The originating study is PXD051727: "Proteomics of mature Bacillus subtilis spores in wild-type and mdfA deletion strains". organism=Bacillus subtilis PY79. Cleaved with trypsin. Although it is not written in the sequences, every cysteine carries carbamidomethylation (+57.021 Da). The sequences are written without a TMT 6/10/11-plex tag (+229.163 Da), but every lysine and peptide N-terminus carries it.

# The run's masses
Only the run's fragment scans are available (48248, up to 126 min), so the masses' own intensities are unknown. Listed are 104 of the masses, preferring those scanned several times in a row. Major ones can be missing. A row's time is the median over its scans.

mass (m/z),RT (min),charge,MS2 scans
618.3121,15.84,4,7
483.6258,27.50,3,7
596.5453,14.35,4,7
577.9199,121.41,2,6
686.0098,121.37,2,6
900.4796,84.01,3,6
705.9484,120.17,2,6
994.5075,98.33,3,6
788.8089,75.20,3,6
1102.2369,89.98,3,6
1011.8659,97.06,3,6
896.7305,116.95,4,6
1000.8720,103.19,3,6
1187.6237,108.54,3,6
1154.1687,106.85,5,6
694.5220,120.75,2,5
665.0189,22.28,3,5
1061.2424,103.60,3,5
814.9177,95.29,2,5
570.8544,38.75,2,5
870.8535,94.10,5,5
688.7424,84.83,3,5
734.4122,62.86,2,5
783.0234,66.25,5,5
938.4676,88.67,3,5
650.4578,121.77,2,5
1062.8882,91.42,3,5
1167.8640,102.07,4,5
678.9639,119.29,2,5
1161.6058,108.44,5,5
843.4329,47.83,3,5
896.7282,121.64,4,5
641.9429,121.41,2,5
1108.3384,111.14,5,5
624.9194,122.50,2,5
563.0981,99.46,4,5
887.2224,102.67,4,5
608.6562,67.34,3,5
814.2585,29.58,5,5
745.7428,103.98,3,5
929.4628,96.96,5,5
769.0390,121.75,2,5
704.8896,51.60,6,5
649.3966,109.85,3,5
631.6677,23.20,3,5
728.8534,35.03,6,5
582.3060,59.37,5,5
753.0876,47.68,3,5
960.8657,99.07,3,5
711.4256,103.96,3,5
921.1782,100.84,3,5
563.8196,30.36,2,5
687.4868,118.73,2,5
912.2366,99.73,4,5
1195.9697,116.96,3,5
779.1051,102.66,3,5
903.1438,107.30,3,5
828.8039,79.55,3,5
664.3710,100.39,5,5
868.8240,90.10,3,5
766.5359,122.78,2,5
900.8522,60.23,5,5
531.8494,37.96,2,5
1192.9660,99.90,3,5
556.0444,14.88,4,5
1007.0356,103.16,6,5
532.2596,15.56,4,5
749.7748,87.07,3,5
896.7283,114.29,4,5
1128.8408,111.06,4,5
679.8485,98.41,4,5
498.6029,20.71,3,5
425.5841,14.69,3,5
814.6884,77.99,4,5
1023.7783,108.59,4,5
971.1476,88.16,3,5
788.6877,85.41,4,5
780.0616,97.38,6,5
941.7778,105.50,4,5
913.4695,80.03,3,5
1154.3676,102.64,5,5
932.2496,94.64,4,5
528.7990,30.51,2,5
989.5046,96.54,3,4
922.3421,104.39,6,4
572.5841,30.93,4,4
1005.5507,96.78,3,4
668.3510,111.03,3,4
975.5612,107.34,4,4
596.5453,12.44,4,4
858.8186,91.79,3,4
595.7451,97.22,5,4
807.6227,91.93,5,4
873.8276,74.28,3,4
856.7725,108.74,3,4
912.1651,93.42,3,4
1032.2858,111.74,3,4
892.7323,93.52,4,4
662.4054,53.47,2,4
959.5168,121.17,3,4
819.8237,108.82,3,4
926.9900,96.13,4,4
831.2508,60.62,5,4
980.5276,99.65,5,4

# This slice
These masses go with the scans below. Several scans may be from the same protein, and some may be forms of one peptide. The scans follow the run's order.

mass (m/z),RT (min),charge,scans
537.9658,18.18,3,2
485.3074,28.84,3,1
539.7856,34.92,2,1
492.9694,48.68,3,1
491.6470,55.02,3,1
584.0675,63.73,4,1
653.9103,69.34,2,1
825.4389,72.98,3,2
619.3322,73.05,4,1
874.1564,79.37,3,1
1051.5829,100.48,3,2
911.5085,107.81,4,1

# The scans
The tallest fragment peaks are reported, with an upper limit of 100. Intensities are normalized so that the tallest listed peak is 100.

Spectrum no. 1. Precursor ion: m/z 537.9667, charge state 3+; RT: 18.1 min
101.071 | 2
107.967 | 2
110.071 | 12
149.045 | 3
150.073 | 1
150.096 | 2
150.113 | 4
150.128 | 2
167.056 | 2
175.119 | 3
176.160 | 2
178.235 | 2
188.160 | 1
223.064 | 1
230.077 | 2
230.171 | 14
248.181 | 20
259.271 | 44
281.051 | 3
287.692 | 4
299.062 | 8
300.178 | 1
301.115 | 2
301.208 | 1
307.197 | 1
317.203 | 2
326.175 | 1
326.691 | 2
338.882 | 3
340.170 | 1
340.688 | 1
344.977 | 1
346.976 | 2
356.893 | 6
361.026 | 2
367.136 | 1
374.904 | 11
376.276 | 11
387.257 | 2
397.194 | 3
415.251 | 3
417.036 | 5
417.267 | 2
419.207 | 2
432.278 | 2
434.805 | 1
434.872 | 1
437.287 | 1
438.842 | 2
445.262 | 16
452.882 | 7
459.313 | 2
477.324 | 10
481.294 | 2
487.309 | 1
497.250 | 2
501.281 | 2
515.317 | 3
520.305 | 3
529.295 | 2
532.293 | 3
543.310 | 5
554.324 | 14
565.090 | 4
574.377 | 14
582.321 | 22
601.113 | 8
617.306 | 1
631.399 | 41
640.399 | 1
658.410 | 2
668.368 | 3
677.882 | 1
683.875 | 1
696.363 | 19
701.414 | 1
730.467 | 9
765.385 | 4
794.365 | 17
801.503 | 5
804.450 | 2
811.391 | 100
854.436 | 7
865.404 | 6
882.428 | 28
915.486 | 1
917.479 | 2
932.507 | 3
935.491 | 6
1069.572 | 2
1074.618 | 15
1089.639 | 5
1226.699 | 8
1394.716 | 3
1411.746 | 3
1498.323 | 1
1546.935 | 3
Assigned peaks: {"376.28": "y1 +K", "477.32": "y2 +T", "574.38": "y3 +P", "287.69": "y3^2", "631.40": "y4 +G", "730.47": "y5 +V", "801.50": "y6 +A", "317.20": "b1 +S", "445.26": "b2 +Q", "582.32": "b3 +H", "696.36": "b4 +N", "811.39": "b5 +D", "882.43": "b6 +A", "459.31": "y2-H2O", "307.20": "y4-H2O^2", "340.17": "b4-NH3^2", "794.37": "b5-NH3", "397.19": "b5-H2O^2", "865.40": "b6-NH3", "417.27": "a2", "554.32": "a3", "668.37": "a4", "854.44": "a6", "532.29": "precursor-NH3^3", "230.08": "internal-ND", "301.12": "internal-NDA", "367.14": "internal-HND", "101.07": "imm(Q)", "110.07": "imm(H)", "230.17": "cleaved tag"}
Proposed sequence: SQHNDAVGPTK
Chance of being right: 0.99
Lower-ranked matches: none found

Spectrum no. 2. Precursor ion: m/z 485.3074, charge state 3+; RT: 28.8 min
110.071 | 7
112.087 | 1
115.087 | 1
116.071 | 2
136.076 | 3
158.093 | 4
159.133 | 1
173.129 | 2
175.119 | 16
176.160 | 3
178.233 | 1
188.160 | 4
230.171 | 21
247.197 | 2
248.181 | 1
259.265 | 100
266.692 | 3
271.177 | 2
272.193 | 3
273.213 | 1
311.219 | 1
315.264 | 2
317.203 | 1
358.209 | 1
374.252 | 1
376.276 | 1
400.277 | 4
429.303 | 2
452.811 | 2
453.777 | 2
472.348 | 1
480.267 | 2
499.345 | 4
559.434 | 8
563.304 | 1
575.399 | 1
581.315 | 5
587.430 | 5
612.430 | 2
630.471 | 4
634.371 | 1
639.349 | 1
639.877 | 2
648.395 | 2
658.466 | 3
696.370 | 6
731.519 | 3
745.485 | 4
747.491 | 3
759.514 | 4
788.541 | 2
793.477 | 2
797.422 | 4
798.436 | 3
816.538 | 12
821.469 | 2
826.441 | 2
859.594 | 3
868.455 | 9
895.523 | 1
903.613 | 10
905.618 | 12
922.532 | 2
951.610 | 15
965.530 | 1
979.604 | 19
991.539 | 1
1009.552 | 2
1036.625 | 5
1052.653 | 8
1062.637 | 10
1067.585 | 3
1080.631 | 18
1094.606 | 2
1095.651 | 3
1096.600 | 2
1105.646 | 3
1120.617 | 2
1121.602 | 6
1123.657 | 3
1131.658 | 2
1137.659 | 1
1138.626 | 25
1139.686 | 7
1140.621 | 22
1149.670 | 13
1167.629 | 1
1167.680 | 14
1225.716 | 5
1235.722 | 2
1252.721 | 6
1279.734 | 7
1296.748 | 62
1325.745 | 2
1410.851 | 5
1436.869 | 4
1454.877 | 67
Assigned peaks: {"175.12": "y1 +R", "266.69": "y2^2 +K", "400.28": "b2 +GI", "499.35": "b3 +V", "612.43": "b4 +I", "158.09": "y1-NH3", "110.07": "imm(H)", "112.09": "imm(R-NH3)", "230.17": "cleaved tag"}
Proposed sequence: GIVIHGDKR at M+1
Chance of being right: 0.35
Lower-ranked matches: something unlisted (confidence 0.65)

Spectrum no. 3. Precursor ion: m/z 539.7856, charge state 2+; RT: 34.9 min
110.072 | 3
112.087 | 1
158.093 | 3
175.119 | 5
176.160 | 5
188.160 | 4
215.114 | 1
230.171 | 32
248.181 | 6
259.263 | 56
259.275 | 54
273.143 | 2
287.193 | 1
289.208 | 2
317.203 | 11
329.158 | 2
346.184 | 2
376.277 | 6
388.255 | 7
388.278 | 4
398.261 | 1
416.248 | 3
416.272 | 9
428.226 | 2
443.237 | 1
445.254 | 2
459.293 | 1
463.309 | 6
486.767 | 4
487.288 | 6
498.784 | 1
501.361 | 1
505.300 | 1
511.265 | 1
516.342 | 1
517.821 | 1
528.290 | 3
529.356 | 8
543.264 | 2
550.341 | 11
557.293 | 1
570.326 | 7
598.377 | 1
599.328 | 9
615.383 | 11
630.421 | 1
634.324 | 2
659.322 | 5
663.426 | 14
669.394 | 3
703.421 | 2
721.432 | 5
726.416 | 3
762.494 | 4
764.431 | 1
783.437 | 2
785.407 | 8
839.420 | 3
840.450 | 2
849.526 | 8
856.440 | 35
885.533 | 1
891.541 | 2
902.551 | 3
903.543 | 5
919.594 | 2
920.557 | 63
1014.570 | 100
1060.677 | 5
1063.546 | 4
Assigned peaks: {"175.12": "y1 +R", "346.18": "y4 +GGG", "445.25": "y5 +V", "416.25": "b1 +W", "487.29": "b2 +A", "634.32": "b3 +M[+15.9949]", "158.09": "y1-NH3", "215.11": "y2-NH3", "329.16": "y4-NH3", "428.23": "y5-NH3", "528.29": "y6-CH4SO", "599.33": "y7-CH4SO", "570.33": "b3-CH4SO", "669.39": "b4-CH4SO", "726.42": "b5-CH4SO", "783.44": "b6-CH4SO", "388.26": "a1", "459.29": "a2", "112.09": "imm(R-NH3)", "230.17": "cleaved tag"}
Proposed sequence: WAM[+15.9949]VGGGR
Chance of being right: 0.90
Lower-ranked matches: none found

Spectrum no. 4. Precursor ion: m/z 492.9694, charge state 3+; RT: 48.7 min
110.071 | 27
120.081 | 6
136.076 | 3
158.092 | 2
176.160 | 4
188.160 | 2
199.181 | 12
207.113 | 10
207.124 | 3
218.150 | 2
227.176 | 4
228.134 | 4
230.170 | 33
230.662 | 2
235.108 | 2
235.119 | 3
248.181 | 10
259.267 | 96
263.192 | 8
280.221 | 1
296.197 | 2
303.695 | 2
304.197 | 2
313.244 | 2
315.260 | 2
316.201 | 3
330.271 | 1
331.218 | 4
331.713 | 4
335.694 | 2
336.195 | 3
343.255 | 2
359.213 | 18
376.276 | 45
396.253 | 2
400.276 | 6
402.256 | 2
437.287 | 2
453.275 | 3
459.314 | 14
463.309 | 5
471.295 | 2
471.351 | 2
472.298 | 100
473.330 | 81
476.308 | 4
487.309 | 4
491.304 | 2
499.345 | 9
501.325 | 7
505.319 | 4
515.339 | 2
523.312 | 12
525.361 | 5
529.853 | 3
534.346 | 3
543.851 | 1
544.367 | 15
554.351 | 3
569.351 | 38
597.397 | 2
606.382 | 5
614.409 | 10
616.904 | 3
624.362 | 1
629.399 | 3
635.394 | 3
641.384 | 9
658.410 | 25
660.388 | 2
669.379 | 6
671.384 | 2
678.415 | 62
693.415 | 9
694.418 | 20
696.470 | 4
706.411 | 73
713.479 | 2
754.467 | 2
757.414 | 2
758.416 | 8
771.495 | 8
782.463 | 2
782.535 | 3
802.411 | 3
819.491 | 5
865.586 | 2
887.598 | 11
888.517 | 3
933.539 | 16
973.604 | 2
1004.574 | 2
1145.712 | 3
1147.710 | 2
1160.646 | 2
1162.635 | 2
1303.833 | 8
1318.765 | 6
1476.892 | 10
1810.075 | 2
Assigned peaks: {"376.28": "y1 +K", "473.33": "y2 +P", "544.37": "y3 +A", "658.41": "y4 +N", "771.50": "y5 +I", "359.21": "b1 +E", "472.30": "b2 +L", "569.35": "b3 +P", "706.41": "b4 +H", "819.49": "b5 +I", "933.54": "b6 +N", "1004.57": "b7 +A", "641.38": "y4-NH3", "754.47": "y5-NH3", "331.22": "a1", "678.42": "a4", "1476.89": "precursor", "207.12": "internal-PH-CO", "228.13": "internal-IN", "235.12": "internal-PH", "110.07": "imm(H)", "230.17": "cleaved tag"}
Proposed sequence: ELPHINAPK
Chance of being right: 0.99
Lower-ranked matches: none found

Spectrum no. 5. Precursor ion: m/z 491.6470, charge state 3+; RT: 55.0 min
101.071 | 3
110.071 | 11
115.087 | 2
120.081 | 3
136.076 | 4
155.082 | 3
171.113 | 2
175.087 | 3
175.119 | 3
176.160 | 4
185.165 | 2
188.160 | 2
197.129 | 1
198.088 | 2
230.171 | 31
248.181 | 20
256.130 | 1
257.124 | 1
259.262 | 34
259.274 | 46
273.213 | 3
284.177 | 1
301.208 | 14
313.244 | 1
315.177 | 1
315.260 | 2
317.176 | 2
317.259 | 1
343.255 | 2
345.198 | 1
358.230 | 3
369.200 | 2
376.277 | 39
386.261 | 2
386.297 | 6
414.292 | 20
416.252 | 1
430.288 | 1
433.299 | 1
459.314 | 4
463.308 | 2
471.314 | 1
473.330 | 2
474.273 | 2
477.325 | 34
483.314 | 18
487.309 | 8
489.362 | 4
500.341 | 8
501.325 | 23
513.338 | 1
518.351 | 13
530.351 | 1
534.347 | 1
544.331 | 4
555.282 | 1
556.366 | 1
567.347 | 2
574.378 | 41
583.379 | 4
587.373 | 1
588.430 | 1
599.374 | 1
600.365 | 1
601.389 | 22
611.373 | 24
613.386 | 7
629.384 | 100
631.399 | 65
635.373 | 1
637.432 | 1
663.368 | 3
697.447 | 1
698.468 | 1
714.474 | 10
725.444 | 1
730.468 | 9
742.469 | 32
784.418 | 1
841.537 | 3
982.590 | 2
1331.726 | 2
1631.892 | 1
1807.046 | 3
Assigned peaks: {"376.28": "y1 +K", "477.33": "y2 +T", "574.38": "y3 +P", "631.40": "y4 +G", "730.47": "y5 +V", "301.21": "b1 +A", "414.29": "b2 +I", "501.33": "b3 +S", "629.38": "b4 +Q", "742.47": "b5 +I", "841.54": "b6 +V", "459.31": "y2-H2O", "556.37": "y3-H2O", "613.39": "y4-H2O", "483.31": "b3-H2O", "611.37": "b4-H2O", "725.44": "b5-NH3", "273.21": "a1", "386.30": "a2", "473.33": "a3", "601.39": "a4", "714.47": "a5", "155.08": "internal-GP", "256.13": "internal-GPT", "101.07": "imm(Q)", "230.17": "cleaved tag"}
Proposed sequence: AISQIVGPTK at M+1
Chance of being right: 0.99
Lower-ranked matches: none found

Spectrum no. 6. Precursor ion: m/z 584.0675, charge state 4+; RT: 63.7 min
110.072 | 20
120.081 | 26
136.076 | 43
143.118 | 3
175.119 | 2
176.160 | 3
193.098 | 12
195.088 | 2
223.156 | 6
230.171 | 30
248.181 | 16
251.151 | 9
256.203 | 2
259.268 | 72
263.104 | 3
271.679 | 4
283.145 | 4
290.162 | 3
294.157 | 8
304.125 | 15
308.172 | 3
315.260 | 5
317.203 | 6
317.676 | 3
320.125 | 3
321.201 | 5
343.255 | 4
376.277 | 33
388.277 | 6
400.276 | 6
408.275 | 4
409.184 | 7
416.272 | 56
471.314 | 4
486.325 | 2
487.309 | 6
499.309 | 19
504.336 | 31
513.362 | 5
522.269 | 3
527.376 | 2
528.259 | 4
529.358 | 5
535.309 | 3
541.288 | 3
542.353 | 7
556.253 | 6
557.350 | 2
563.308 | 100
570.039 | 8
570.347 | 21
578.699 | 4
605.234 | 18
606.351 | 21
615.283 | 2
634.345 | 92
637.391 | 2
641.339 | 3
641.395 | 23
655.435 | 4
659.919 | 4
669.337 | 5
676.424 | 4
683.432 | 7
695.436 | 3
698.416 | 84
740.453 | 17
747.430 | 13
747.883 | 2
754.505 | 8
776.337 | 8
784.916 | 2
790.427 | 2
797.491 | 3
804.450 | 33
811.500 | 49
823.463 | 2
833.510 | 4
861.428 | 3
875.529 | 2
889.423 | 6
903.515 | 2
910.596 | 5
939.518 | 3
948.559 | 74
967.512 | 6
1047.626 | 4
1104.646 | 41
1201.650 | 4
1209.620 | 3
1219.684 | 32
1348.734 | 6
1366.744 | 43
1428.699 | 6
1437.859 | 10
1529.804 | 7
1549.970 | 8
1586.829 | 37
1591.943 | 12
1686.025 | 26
Assigned peaks: {"376.28": "y1 +K", "504.34": "y2 +Q", "641.40": "y3 +H", "321.20": "y3^2", "698.42": "y4 +G", "811.50": "y5 +L", "948.56": "y6 +H", "1047.63": "y7 +V", "1104.65": "y8 +G", "1219.68": "y9 +D", "1366.74": "y10 +F", "1529.80": "y11 +Y", "1586.83": "y12 +G", "317.20": "b1 +S", "416.27": "b2 +V", "563.31": "b3 +M[+15.9949]", "634.35": "b4 +A", "747.43": "b5 +L", "804.45": "b6 +G", "967.51": "b7 +Y", "486.33": "y2-H2O", "487.31": "y2-NH3", "1348.73": "y10-H2O", "784.92": "y12-H2O^2", "499.31": "b3-CH4SO", "570.35": "b4-CH4SO", "683.43": "b5-CH4SO", "740.45": "b6-CH4SO", "903.52": "b7-CH4SO", "388.28": "a2", "535.31": "a3", "606.35": "a4", "939.52": "a7", "195.09": "internal-GH", "223.16": "internal-HL-CO", "251.15": "internal-HL", "263.10": "internal-FD", "294.16": "internal-GVH", "308.17": "internal-HLG", "320.13": "internal-FDG", "409.18": "internal-DGVH", "110.07": "imm(H)", "120.08": "imm(F)", "136.08": "imm(Y)", "230.17": "cleaved tag"}
Proposed sequence: SVM[+15.9949]ALGYFDGVHLGHQK
Chance of being right: 0.99
Lower-ranked matches: none found

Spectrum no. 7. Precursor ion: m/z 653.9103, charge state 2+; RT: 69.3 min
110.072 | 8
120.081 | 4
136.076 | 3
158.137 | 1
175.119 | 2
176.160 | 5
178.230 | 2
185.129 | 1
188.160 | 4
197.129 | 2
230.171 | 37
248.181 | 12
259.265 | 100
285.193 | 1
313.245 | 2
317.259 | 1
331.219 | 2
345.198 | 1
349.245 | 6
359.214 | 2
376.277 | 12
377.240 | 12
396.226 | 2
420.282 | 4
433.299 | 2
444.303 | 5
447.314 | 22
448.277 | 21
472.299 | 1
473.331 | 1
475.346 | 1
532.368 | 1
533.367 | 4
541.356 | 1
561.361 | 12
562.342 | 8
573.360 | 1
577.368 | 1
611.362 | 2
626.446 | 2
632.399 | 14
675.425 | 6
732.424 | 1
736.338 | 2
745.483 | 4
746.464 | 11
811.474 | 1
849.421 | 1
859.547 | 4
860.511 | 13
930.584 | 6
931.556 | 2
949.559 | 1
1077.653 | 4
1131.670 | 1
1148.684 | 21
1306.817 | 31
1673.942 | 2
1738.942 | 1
Assigned peaks: {"376.28": "y1 +K", "447.31": "y2 +A", "562.34": "y3 +D", "675.43": "y4 +I", "746.46": "y5 +A", "859.55": "y6 +I", "930.58": "y7 +A", "377.24": "b1 +F", "448.28": "b2 +A", "561.36": "b3 +I", "632.40": "b4 +A", "745.48": "b5 +I", "860.51": "b6 +D", "931.56": "b7 +A", "349.25": "a1", "420.28": "a2", "533.37": "a3", "1306.82": "precursor", "120.08": "imm(F)", "230.17": "cleaved tag"}
Proposed sequence: FAIAIDAK
Chance of being right: 0.99
Lower-ranked matches: none found

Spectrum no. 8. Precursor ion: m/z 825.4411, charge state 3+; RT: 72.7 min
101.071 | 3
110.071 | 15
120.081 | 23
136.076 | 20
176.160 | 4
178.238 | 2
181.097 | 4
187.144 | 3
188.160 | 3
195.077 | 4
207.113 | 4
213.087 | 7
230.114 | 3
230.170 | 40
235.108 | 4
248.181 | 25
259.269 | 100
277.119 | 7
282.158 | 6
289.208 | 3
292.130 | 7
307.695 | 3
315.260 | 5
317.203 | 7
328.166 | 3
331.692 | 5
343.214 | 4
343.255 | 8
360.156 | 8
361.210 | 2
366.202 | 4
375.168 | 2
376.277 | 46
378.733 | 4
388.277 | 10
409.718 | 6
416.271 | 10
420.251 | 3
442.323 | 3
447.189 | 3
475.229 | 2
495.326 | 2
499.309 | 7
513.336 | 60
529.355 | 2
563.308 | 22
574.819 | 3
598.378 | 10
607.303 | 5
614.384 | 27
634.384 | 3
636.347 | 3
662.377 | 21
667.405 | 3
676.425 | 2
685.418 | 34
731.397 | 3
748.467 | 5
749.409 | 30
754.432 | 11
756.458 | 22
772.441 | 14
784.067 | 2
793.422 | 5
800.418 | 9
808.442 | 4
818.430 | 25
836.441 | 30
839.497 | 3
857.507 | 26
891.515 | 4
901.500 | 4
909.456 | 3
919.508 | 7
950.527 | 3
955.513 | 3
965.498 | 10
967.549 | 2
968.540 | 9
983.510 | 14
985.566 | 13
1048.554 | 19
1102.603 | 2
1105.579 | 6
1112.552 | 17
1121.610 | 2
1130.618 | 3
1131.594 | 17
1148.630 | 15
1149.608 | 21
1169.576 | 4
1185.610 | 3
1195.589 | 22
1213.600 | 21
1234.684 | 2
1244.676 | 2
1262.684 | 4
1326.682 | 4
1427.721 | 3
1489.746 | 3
Assigned peaks: {"376.28": "y1 +K", "513.34": "y2 +H", "614.38": "y3 +T", "307.70": "y3^2", "685.42": "y4 +A", "343.21": "y4^2", "756.46": "y5 +A", "378.73": "y5^2", "857.51": "y6 +T", "985.57": "y7 +Q", "1148.63": "y8 +Y", "574.82": "y8^2", "317.20": "b1 +S", "416.27": "b2 +V", "563.31": "b3 +M[+15.9949]", "662.38": "b4 +V", "749.41": "b5 +S", "836.44": "b6 +S", "983.51": "b7 +F", "1112.55": "b8 +E", "1213.60": "b9 +T", "1326.68": "b10 +I", "1489.75": "b11 +Y", "495.33": "y2-H2O", "667.41": "y4-H2O", "839.50": "y6-H2O", "420.25": "y6-H2O^2", "967.55": "y7-H2O", "968.54": "y7-NH3", "1130.62": "y8-H2O", "1131.59": "y8-NH3", "1244.68": "y9-NH3", "499.31": "b3-CH4SO", "598.38": "b4-CH4SO", "731.40": "b5-H2O", "772.44": "b6-CH4SO", "818.43": "b6-H2O", "919.51": "b7-CH4SO", "965.50": "b7-H2O", "1048.55": "b8-CH4SO", "1149.61": "b9-CH4SO", "1195.59": "b9-H2O", "1262.68": "b10-CH4SO", "289.21": "a1", "388.28": "a2", "634.38": "a4", "808.44": "a6", "955.51": "a7", "1185.61": "a9", "207.11": "internal-SF-CO", "230.11": "internal-QT", "235.11": "internal-SF", "277.12": "internal-FE", "292.13": "internal-YQ", "101.07": "imm(Q)", "110.07": "imm(H)", "120.08": "imm(F)", "136.08": "imm(Y)", "230.17": "cleaved tag"}
Proposed sequence: SVM[+15.9949]VSSFETIYQTAATHK
Chance of being right: 0.99
Lower-ranked matches: none found

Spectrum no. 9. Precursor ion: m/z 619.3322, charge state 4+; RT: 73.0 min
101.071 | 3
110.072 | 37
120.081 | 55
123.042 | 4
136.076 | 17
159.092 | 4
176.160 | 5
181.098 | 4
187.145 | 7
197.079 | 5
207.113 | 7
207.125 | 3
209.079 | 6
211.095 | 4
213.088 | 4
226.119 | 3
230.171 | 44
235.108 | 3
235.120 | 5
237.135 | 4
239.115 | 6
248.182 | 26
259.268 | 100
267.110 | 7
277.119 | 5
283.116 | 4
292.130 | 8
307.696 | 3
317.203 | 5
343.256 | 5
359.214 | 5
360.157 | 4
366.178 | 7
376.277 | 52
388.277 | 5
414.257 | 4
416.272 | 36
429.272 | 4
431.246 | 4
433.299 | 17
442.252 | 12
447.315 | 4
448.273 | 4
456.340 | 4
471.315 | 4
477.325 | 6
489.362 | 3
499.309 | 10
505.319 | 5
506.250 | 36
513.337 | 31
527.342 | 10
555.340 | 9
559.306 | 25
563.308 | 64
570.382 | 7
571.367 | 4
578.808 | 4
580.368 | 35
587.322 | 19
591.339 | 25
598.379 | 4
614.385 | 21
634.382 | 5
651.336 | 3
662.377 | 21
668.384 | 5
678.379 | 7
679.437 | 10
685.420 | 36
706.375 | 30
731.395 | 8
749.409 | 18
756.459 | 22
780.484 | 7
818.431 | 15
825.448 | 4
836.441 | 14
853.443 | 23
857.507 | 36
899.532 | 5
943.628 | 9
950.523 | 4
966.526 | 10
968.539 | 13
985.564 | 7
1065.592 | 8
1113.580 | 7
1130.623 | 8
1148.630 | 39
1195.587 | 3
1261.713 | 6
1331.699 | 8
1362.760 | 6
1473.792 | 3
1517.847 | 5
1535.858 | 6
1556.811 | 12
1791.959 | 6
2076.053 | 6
Same neutral mass as scan 8, at another charge and at about the same time. Recurring here: scan 8's y2, y3, y3^2, y4, y5, y6, y7 and y8.
Assigned peaks: {"376.28": "y1 +K", "513.34": "y2 +H", "614.39": "y3 +T", "307.70": "y3^2", "685.42": "y4 +A", "756.46": "y5 +A", "857.51": "y6 +T", "985.56": "y7 +Q", "1148.63": "y8 +Y", "1261.71": "y9 +I", "1362.76": "y10 +T", "317.20": "b1 +S", "416.27": "b2 +V", "563.31": "b3 +M[+15.9949]", "662.38": "b4 +V", "749.41": "b5 +S", "836.44": "b6 +S", "968.54": "y7-NH3", "1130.62": "y8-H2O", "1473.79": "y11-H2O", "499.31": "b3-CH4SO", "598.38": "b4-CH4SO", "731.40": "b5-H2O", "818.43": "b6-H2O", "1195.59": "b9-H2O", "388.28": "a2", "634.38": "a4", "207.11": "internal-SF-CO", "235.11": "internal-SF", "239.12": "internal-TH", "277.12": "internal-FE", "292.13": "internal-YQ", "101.07": "imm(Q)", "110.07": "imm(H)", "120.08": "imm(F)", "136.08": "imm(Y)", "230.17": "cleaved tag"}
Proposed sequence: SVM[+15.9949]VSSFETIYQTAATHK
Chance of being right: 0.99
Lower-ranked matches: none found

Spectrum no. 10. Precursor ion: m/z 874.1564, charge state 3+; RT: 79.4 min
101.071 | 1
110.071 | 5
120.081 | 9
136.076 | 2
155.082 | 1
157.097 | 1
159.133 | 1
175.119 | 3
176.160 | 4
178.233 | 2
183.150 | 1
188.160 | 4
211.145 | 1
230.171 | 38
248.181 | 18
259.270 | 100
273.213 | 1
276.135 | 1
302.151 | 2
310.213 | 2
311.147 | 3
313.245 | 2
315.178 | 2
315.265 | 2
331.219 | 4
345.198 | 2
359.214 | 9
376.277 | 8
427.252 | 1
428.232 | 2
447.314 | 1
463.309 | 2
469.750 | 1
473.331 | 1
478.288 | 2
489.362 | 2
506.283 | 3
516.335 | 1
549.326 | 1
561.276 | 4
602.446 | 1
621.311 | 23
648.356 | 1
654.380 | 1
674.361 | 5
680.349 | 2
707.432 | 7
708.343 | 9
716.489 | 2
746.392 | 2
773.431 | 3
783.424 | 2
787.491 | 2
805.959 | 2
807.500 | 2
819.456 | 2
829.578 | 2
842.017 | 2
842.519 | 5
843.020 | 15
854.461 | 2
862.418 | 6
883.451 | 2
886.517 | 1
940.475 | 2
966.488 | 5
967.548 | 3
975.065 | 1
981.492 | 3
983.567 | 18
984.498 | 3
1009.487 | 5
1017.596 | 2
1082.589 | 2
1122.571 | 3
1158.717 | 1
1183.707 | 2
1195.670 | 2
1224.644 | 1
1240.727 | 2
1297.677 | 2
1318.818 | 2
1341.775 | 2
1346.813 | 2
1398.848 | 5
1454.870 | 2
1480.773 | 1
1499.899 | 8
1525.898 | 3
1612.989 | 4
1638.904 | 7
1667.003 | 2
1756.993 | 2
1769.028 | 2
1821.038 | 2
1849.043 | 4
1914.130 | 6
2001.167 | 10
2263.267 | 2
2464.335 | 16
Assigned peaks: {"175.12": "y1 +R", "561.28": "y6", "674.36": "y7 +L", "773.43": "y8 +V", "886.52": "y9 +L", "983.57": "y10 +P", "359.21": "b1 +E", "506.28": "b2 +F", "621.31": "b3 +D", "708.34": "b4 +S", "862.42": "b6 +PG", "1009.49": "b7 +F", "1122.57": "b8 +I", "819.46": "b11^2 +TGK", "331.22": "a1", "478.29": "a2", "680.35": "a4", "981.49": "a7", "302.15": "internal-PGF", "310.21": "internal-PLV", "516.34": "internal-TGK", "101.07": "imm(Q)", "120.08": "imm(F)", "230.17": "cleaved tag"}
Proposed sequence: EFDSPGFITGKPLVLGGSQGR
Chance of being right: 0.99
Lower-ranked matches: none found

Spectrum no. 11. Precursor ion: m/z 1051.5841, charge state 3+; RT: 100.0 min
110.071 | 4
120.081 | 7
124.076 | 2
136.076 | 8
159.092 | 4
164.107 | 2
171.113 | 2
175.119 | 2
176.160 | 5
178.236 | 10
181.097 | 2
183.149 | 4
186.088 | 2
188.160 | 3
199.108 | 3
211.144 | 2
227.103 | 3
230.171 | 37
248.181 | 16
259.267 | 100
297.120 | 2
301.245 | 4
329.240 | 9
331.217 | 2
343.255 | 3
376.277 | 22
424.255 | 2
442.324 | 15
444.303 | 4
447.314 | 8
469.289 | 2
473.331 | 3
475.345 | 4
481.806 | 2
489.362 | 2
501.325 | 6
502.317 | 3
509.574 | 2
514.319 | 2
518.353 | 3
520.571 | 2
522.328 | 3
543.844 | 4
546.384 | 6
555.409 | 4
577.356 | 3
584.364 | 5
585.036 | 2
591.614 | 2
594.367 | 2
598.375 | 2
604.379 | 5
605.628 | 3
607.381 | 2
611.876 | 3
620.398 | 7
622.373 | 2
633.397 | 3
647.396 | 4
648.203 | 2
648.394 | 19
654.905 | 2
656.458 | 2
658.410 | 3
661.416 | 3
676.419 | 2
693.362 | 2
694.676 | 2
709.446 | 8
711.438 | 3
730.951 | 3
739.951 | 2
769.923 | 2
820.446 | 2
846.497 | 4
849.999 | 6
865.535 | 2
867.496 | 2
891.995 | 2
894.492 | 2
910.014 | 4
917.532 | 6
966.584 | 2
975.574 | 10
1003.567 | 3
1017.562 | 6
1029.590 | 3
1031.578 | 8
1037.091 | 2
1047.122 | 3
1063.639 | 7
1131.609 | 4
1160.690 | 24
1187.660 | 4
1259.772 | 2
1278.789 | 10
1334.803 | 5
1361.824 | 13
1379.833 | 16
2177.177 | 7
Assigned peaks: {"376.28": "y1 +K", "475.35": "y2 +V", "546.38": "y3 +A", "709.45": "y4 +Y", "865.54": "y6 +GV", "966.58": "y7 +T", "1063.64": "y8 +P", "1160.69": "y9 +P", "331.22": "b1 +T", "444.30": "b2 +I", "501.33": "b3 +G", "648.39": "b4 +F", "846.50": "b6 +PT", "917.53": "b7 +A", "1031.58": "b8 +N", "1187.66": "b10 +VG", "473.33": "a3", "620.40": "a4", "120.08": "imm(F)", "136.08": "imm(Y)", "230.17": "cleaved tag"}
Proposed sequence: TIGFPTANVGLNN[+0.9840]SYIVPPTGVYAVK at M+1
Chance of being right: 0.35
Lower-ranked matches: TIGFPTANVGLN[+0.9840]NSYIVPPTGVYAVK at M+1 (confidence 0.35); TIGFPTANVGLN[+0.9840]N[+0.9840]SYIVPPTGVYAVK (confidence 0.20); something unlisted (confidence 0.10)
The extra dalton could be deamidation or an isotope peak.

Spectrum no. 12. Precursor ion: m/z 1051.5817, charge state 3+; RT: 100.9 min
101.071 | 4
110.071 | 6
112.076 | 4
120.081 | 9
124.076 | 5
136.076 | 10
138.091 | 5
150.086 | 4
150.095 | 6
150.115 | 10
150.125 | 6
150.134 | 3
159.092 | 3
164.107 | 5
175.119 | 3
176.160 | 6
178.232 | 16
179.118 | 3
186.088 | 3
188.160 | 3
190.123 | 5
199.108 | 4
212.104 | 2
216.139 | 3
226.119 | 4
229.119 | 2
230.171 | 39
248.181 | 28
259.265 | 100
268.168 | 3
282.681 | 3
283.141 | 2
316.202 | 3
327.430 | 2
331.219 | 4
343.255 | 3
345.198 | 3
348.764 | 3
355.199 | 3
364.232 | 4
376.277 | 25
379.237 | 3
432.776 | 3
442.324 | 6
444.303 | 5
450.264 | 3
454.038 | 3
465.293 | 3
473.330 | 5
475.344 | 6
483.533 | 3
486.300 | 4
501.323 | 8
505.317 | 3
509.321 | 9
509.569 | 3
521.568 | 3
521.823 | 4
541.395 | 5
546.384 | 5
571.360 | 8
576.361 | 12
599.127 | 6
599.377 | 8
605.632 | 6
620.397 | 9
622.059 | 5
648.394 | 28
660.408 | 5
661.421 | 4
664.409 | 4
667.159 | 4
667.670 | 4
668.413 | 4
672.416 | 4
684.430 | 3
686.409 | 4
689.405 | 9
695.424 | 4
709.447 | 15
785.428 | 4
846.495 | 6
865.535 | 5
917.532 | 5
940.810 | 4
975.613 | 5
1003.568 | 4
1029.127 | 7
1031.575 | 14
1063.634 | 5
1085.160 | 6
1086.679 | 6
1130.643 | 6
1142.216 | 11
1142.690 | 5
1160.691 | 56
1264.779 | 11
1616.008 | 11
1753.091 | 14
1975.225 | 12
Assigned peaks: {"376.28": "y1 +K", "475.34": "y2 +V", "546.38": "y3 +A", "709.45": "y4 +Y", "865.54": "y6 +GV", "1063.63": "y8 +PT", "1160.69": "y9 +P", "331.22": "b1 +T", "444.30": "b2 +I", "501.32": "b3 +G", "648.39": "b4 +F", "846.50": "b6 +PT", "917.53": "b7 +A", "1031.58": "b8 +N", "1130.64": "b9 +V", "1142.69": "y9-H2O", "473.33": "a3", "620.40": "a4", "355.20": "internal-PTGV", "120.08": "imm(F)", "136.08": "imm(Y)", "230.17": "cleaved tag"}
Proposed sequence: TIGFPTANVGLN[+0.9840]N[+0.9840]SYIVPPTGVYAVK
Chance of being right: 0.65
Lower-ranked matches: TIGFPTANVGLN[+0.9840]NSYIVPPTGVYAVK at M+1 (confidence 0.15); TIGFPTANVGLNN[+0.9840]SYIVPPTGVYAVK at M+1 (confidence 0.15)
The extra dalton could be deamidation or an isotope peak.

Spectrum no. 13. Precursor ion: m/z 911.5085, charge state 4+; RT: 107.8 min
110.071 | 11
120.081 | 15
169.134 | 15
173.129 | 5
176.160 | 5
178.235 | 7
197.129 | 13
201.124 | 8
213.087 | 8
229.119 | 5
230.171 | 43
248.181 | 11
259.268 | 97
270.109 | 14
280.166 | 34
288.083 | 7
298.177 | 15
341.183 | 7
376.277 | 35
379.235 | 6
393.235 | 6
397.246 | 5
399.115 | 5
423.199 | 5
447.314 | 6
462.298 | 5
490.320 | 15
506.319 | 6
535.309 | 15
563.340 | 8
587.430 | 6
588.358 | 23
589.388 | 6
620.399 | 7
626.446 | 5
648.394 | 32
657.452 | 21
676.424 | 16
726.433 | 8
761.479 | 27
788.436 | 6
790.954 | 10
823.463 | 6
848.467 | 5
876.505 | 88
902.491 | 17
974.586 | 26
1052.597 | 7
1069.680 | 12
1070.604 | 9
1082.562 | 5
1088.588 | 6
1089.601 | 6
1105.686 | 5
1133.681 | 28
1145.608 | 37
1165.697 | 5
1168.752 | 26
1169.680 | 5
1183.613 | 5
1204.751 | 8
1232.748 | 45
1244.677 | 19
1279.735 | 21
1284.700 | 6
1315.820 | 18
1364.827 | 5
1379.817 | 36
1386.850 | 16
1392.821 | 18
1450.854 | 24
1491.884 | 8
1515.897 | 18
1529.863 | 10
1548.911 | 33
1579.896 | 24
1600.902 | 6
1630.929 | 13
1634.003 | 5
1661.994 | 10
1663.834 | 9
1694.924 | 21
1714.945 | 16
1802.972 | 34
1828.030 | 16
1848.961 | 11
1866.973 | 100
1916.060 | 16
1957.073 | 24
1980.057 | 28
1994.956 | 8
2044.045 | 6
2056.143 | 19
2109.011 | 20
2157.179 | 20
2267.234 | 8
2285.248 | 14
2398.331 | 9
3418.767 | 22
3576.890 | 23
Assigned peaks: {"376.28": "y1 +K", "490.32": "y2 +N", "589.39": "y3 +V", "974.59": "y7", "1529.86": "y13", "1600.90": "y14 +A", "1714.95": "y15 +N", "1828.03": "y16 +I", "1957.07": "y17 +E", "2056.14": "y18 +V", "2157.18": "y19 +T", "2285.25": "y20 +Q", "2398.33": "y21 +I", "535.31": "b3 +GTF", "648.39": "b4 +I", "761.48": "b5 +I", "876.51": "b6 +D", "1088.59": "b8 +PD", "1145.61": "b9 +G", "1244.68": "b10 +V", "2267.23": "y20-H2O", "620.40": "a4", "270.11": "internal-PDG", "120.08": "imm(F)", "230.17": "cleaved tag"}
Proposed sequence: GTFIIDPDGVIQTVEINAGGIGRDASNLVNK at M+1
Chance of being right: 0.98
Lower-ranked matches: none found

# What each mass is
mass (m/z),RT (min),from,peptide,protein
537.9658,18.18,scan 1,SQHNDAVGPTK,rocG
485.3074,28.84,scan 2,GIVIHGDKR at M+1 (only a guess),"ribC, if the peptide is right"
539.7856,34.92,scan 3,WAM[+15.9949]VGGGR,yfiI
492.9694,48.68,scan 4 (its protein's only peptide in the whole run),ELPHINAPK,ytxO (rests on one peptide)
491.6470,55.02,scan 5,AISQIVGPTK at M+1,rocG (or a close relative)
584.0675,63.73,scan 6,SVM[+15.9949]ALGYFDGVHLGHQK,ribC
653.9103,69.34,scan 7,FAIAIDAK,yfiI
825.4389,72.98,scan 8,SVM[+15.9949]VSSFETIYQTAATHK,rocG
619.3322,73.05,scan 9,SVM[+15.9949]VSSFETIYQTAATHK,rocG
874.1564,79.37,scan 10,EFDSPGFITGKPLVLGGSQGR,rocG
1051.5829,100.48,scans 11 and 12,TIGFPTANVGLN[+0.9840]N[+0.9840]SYIVPPTGVYAVK (uncertain),ribC
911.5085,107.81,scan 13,GTFIIDPDGVIQTVEINAGGIGRDASNLVNK at M+1,ahpC

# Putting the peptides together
- Scans 1, 5, 8, 9 and 10: 4 peptides of Catabolic NAD-specific glutamate dehydrogenase RocG (rocG, P39633). These scans cover residues 70-80, 141-150, 176-196 and 382-399 of its 424 residues. 1 of the peptides could also come from a close relative.
- Scans 3 and 7: 2 peptides of Uncharacterized oxidoreductase YfiI (yfiI, P94437). These scans cover residues 15-22 and 343-350 of its 393 residues.
- Scans 6, 11 and 12: 2 peptides of Bifunctional riboflavin kinase/FMN adenylyltransferase (ribC, P54575). These scans cover residues 20-36 and 205-230 of its 316 residues. Scan 2 may belong here too.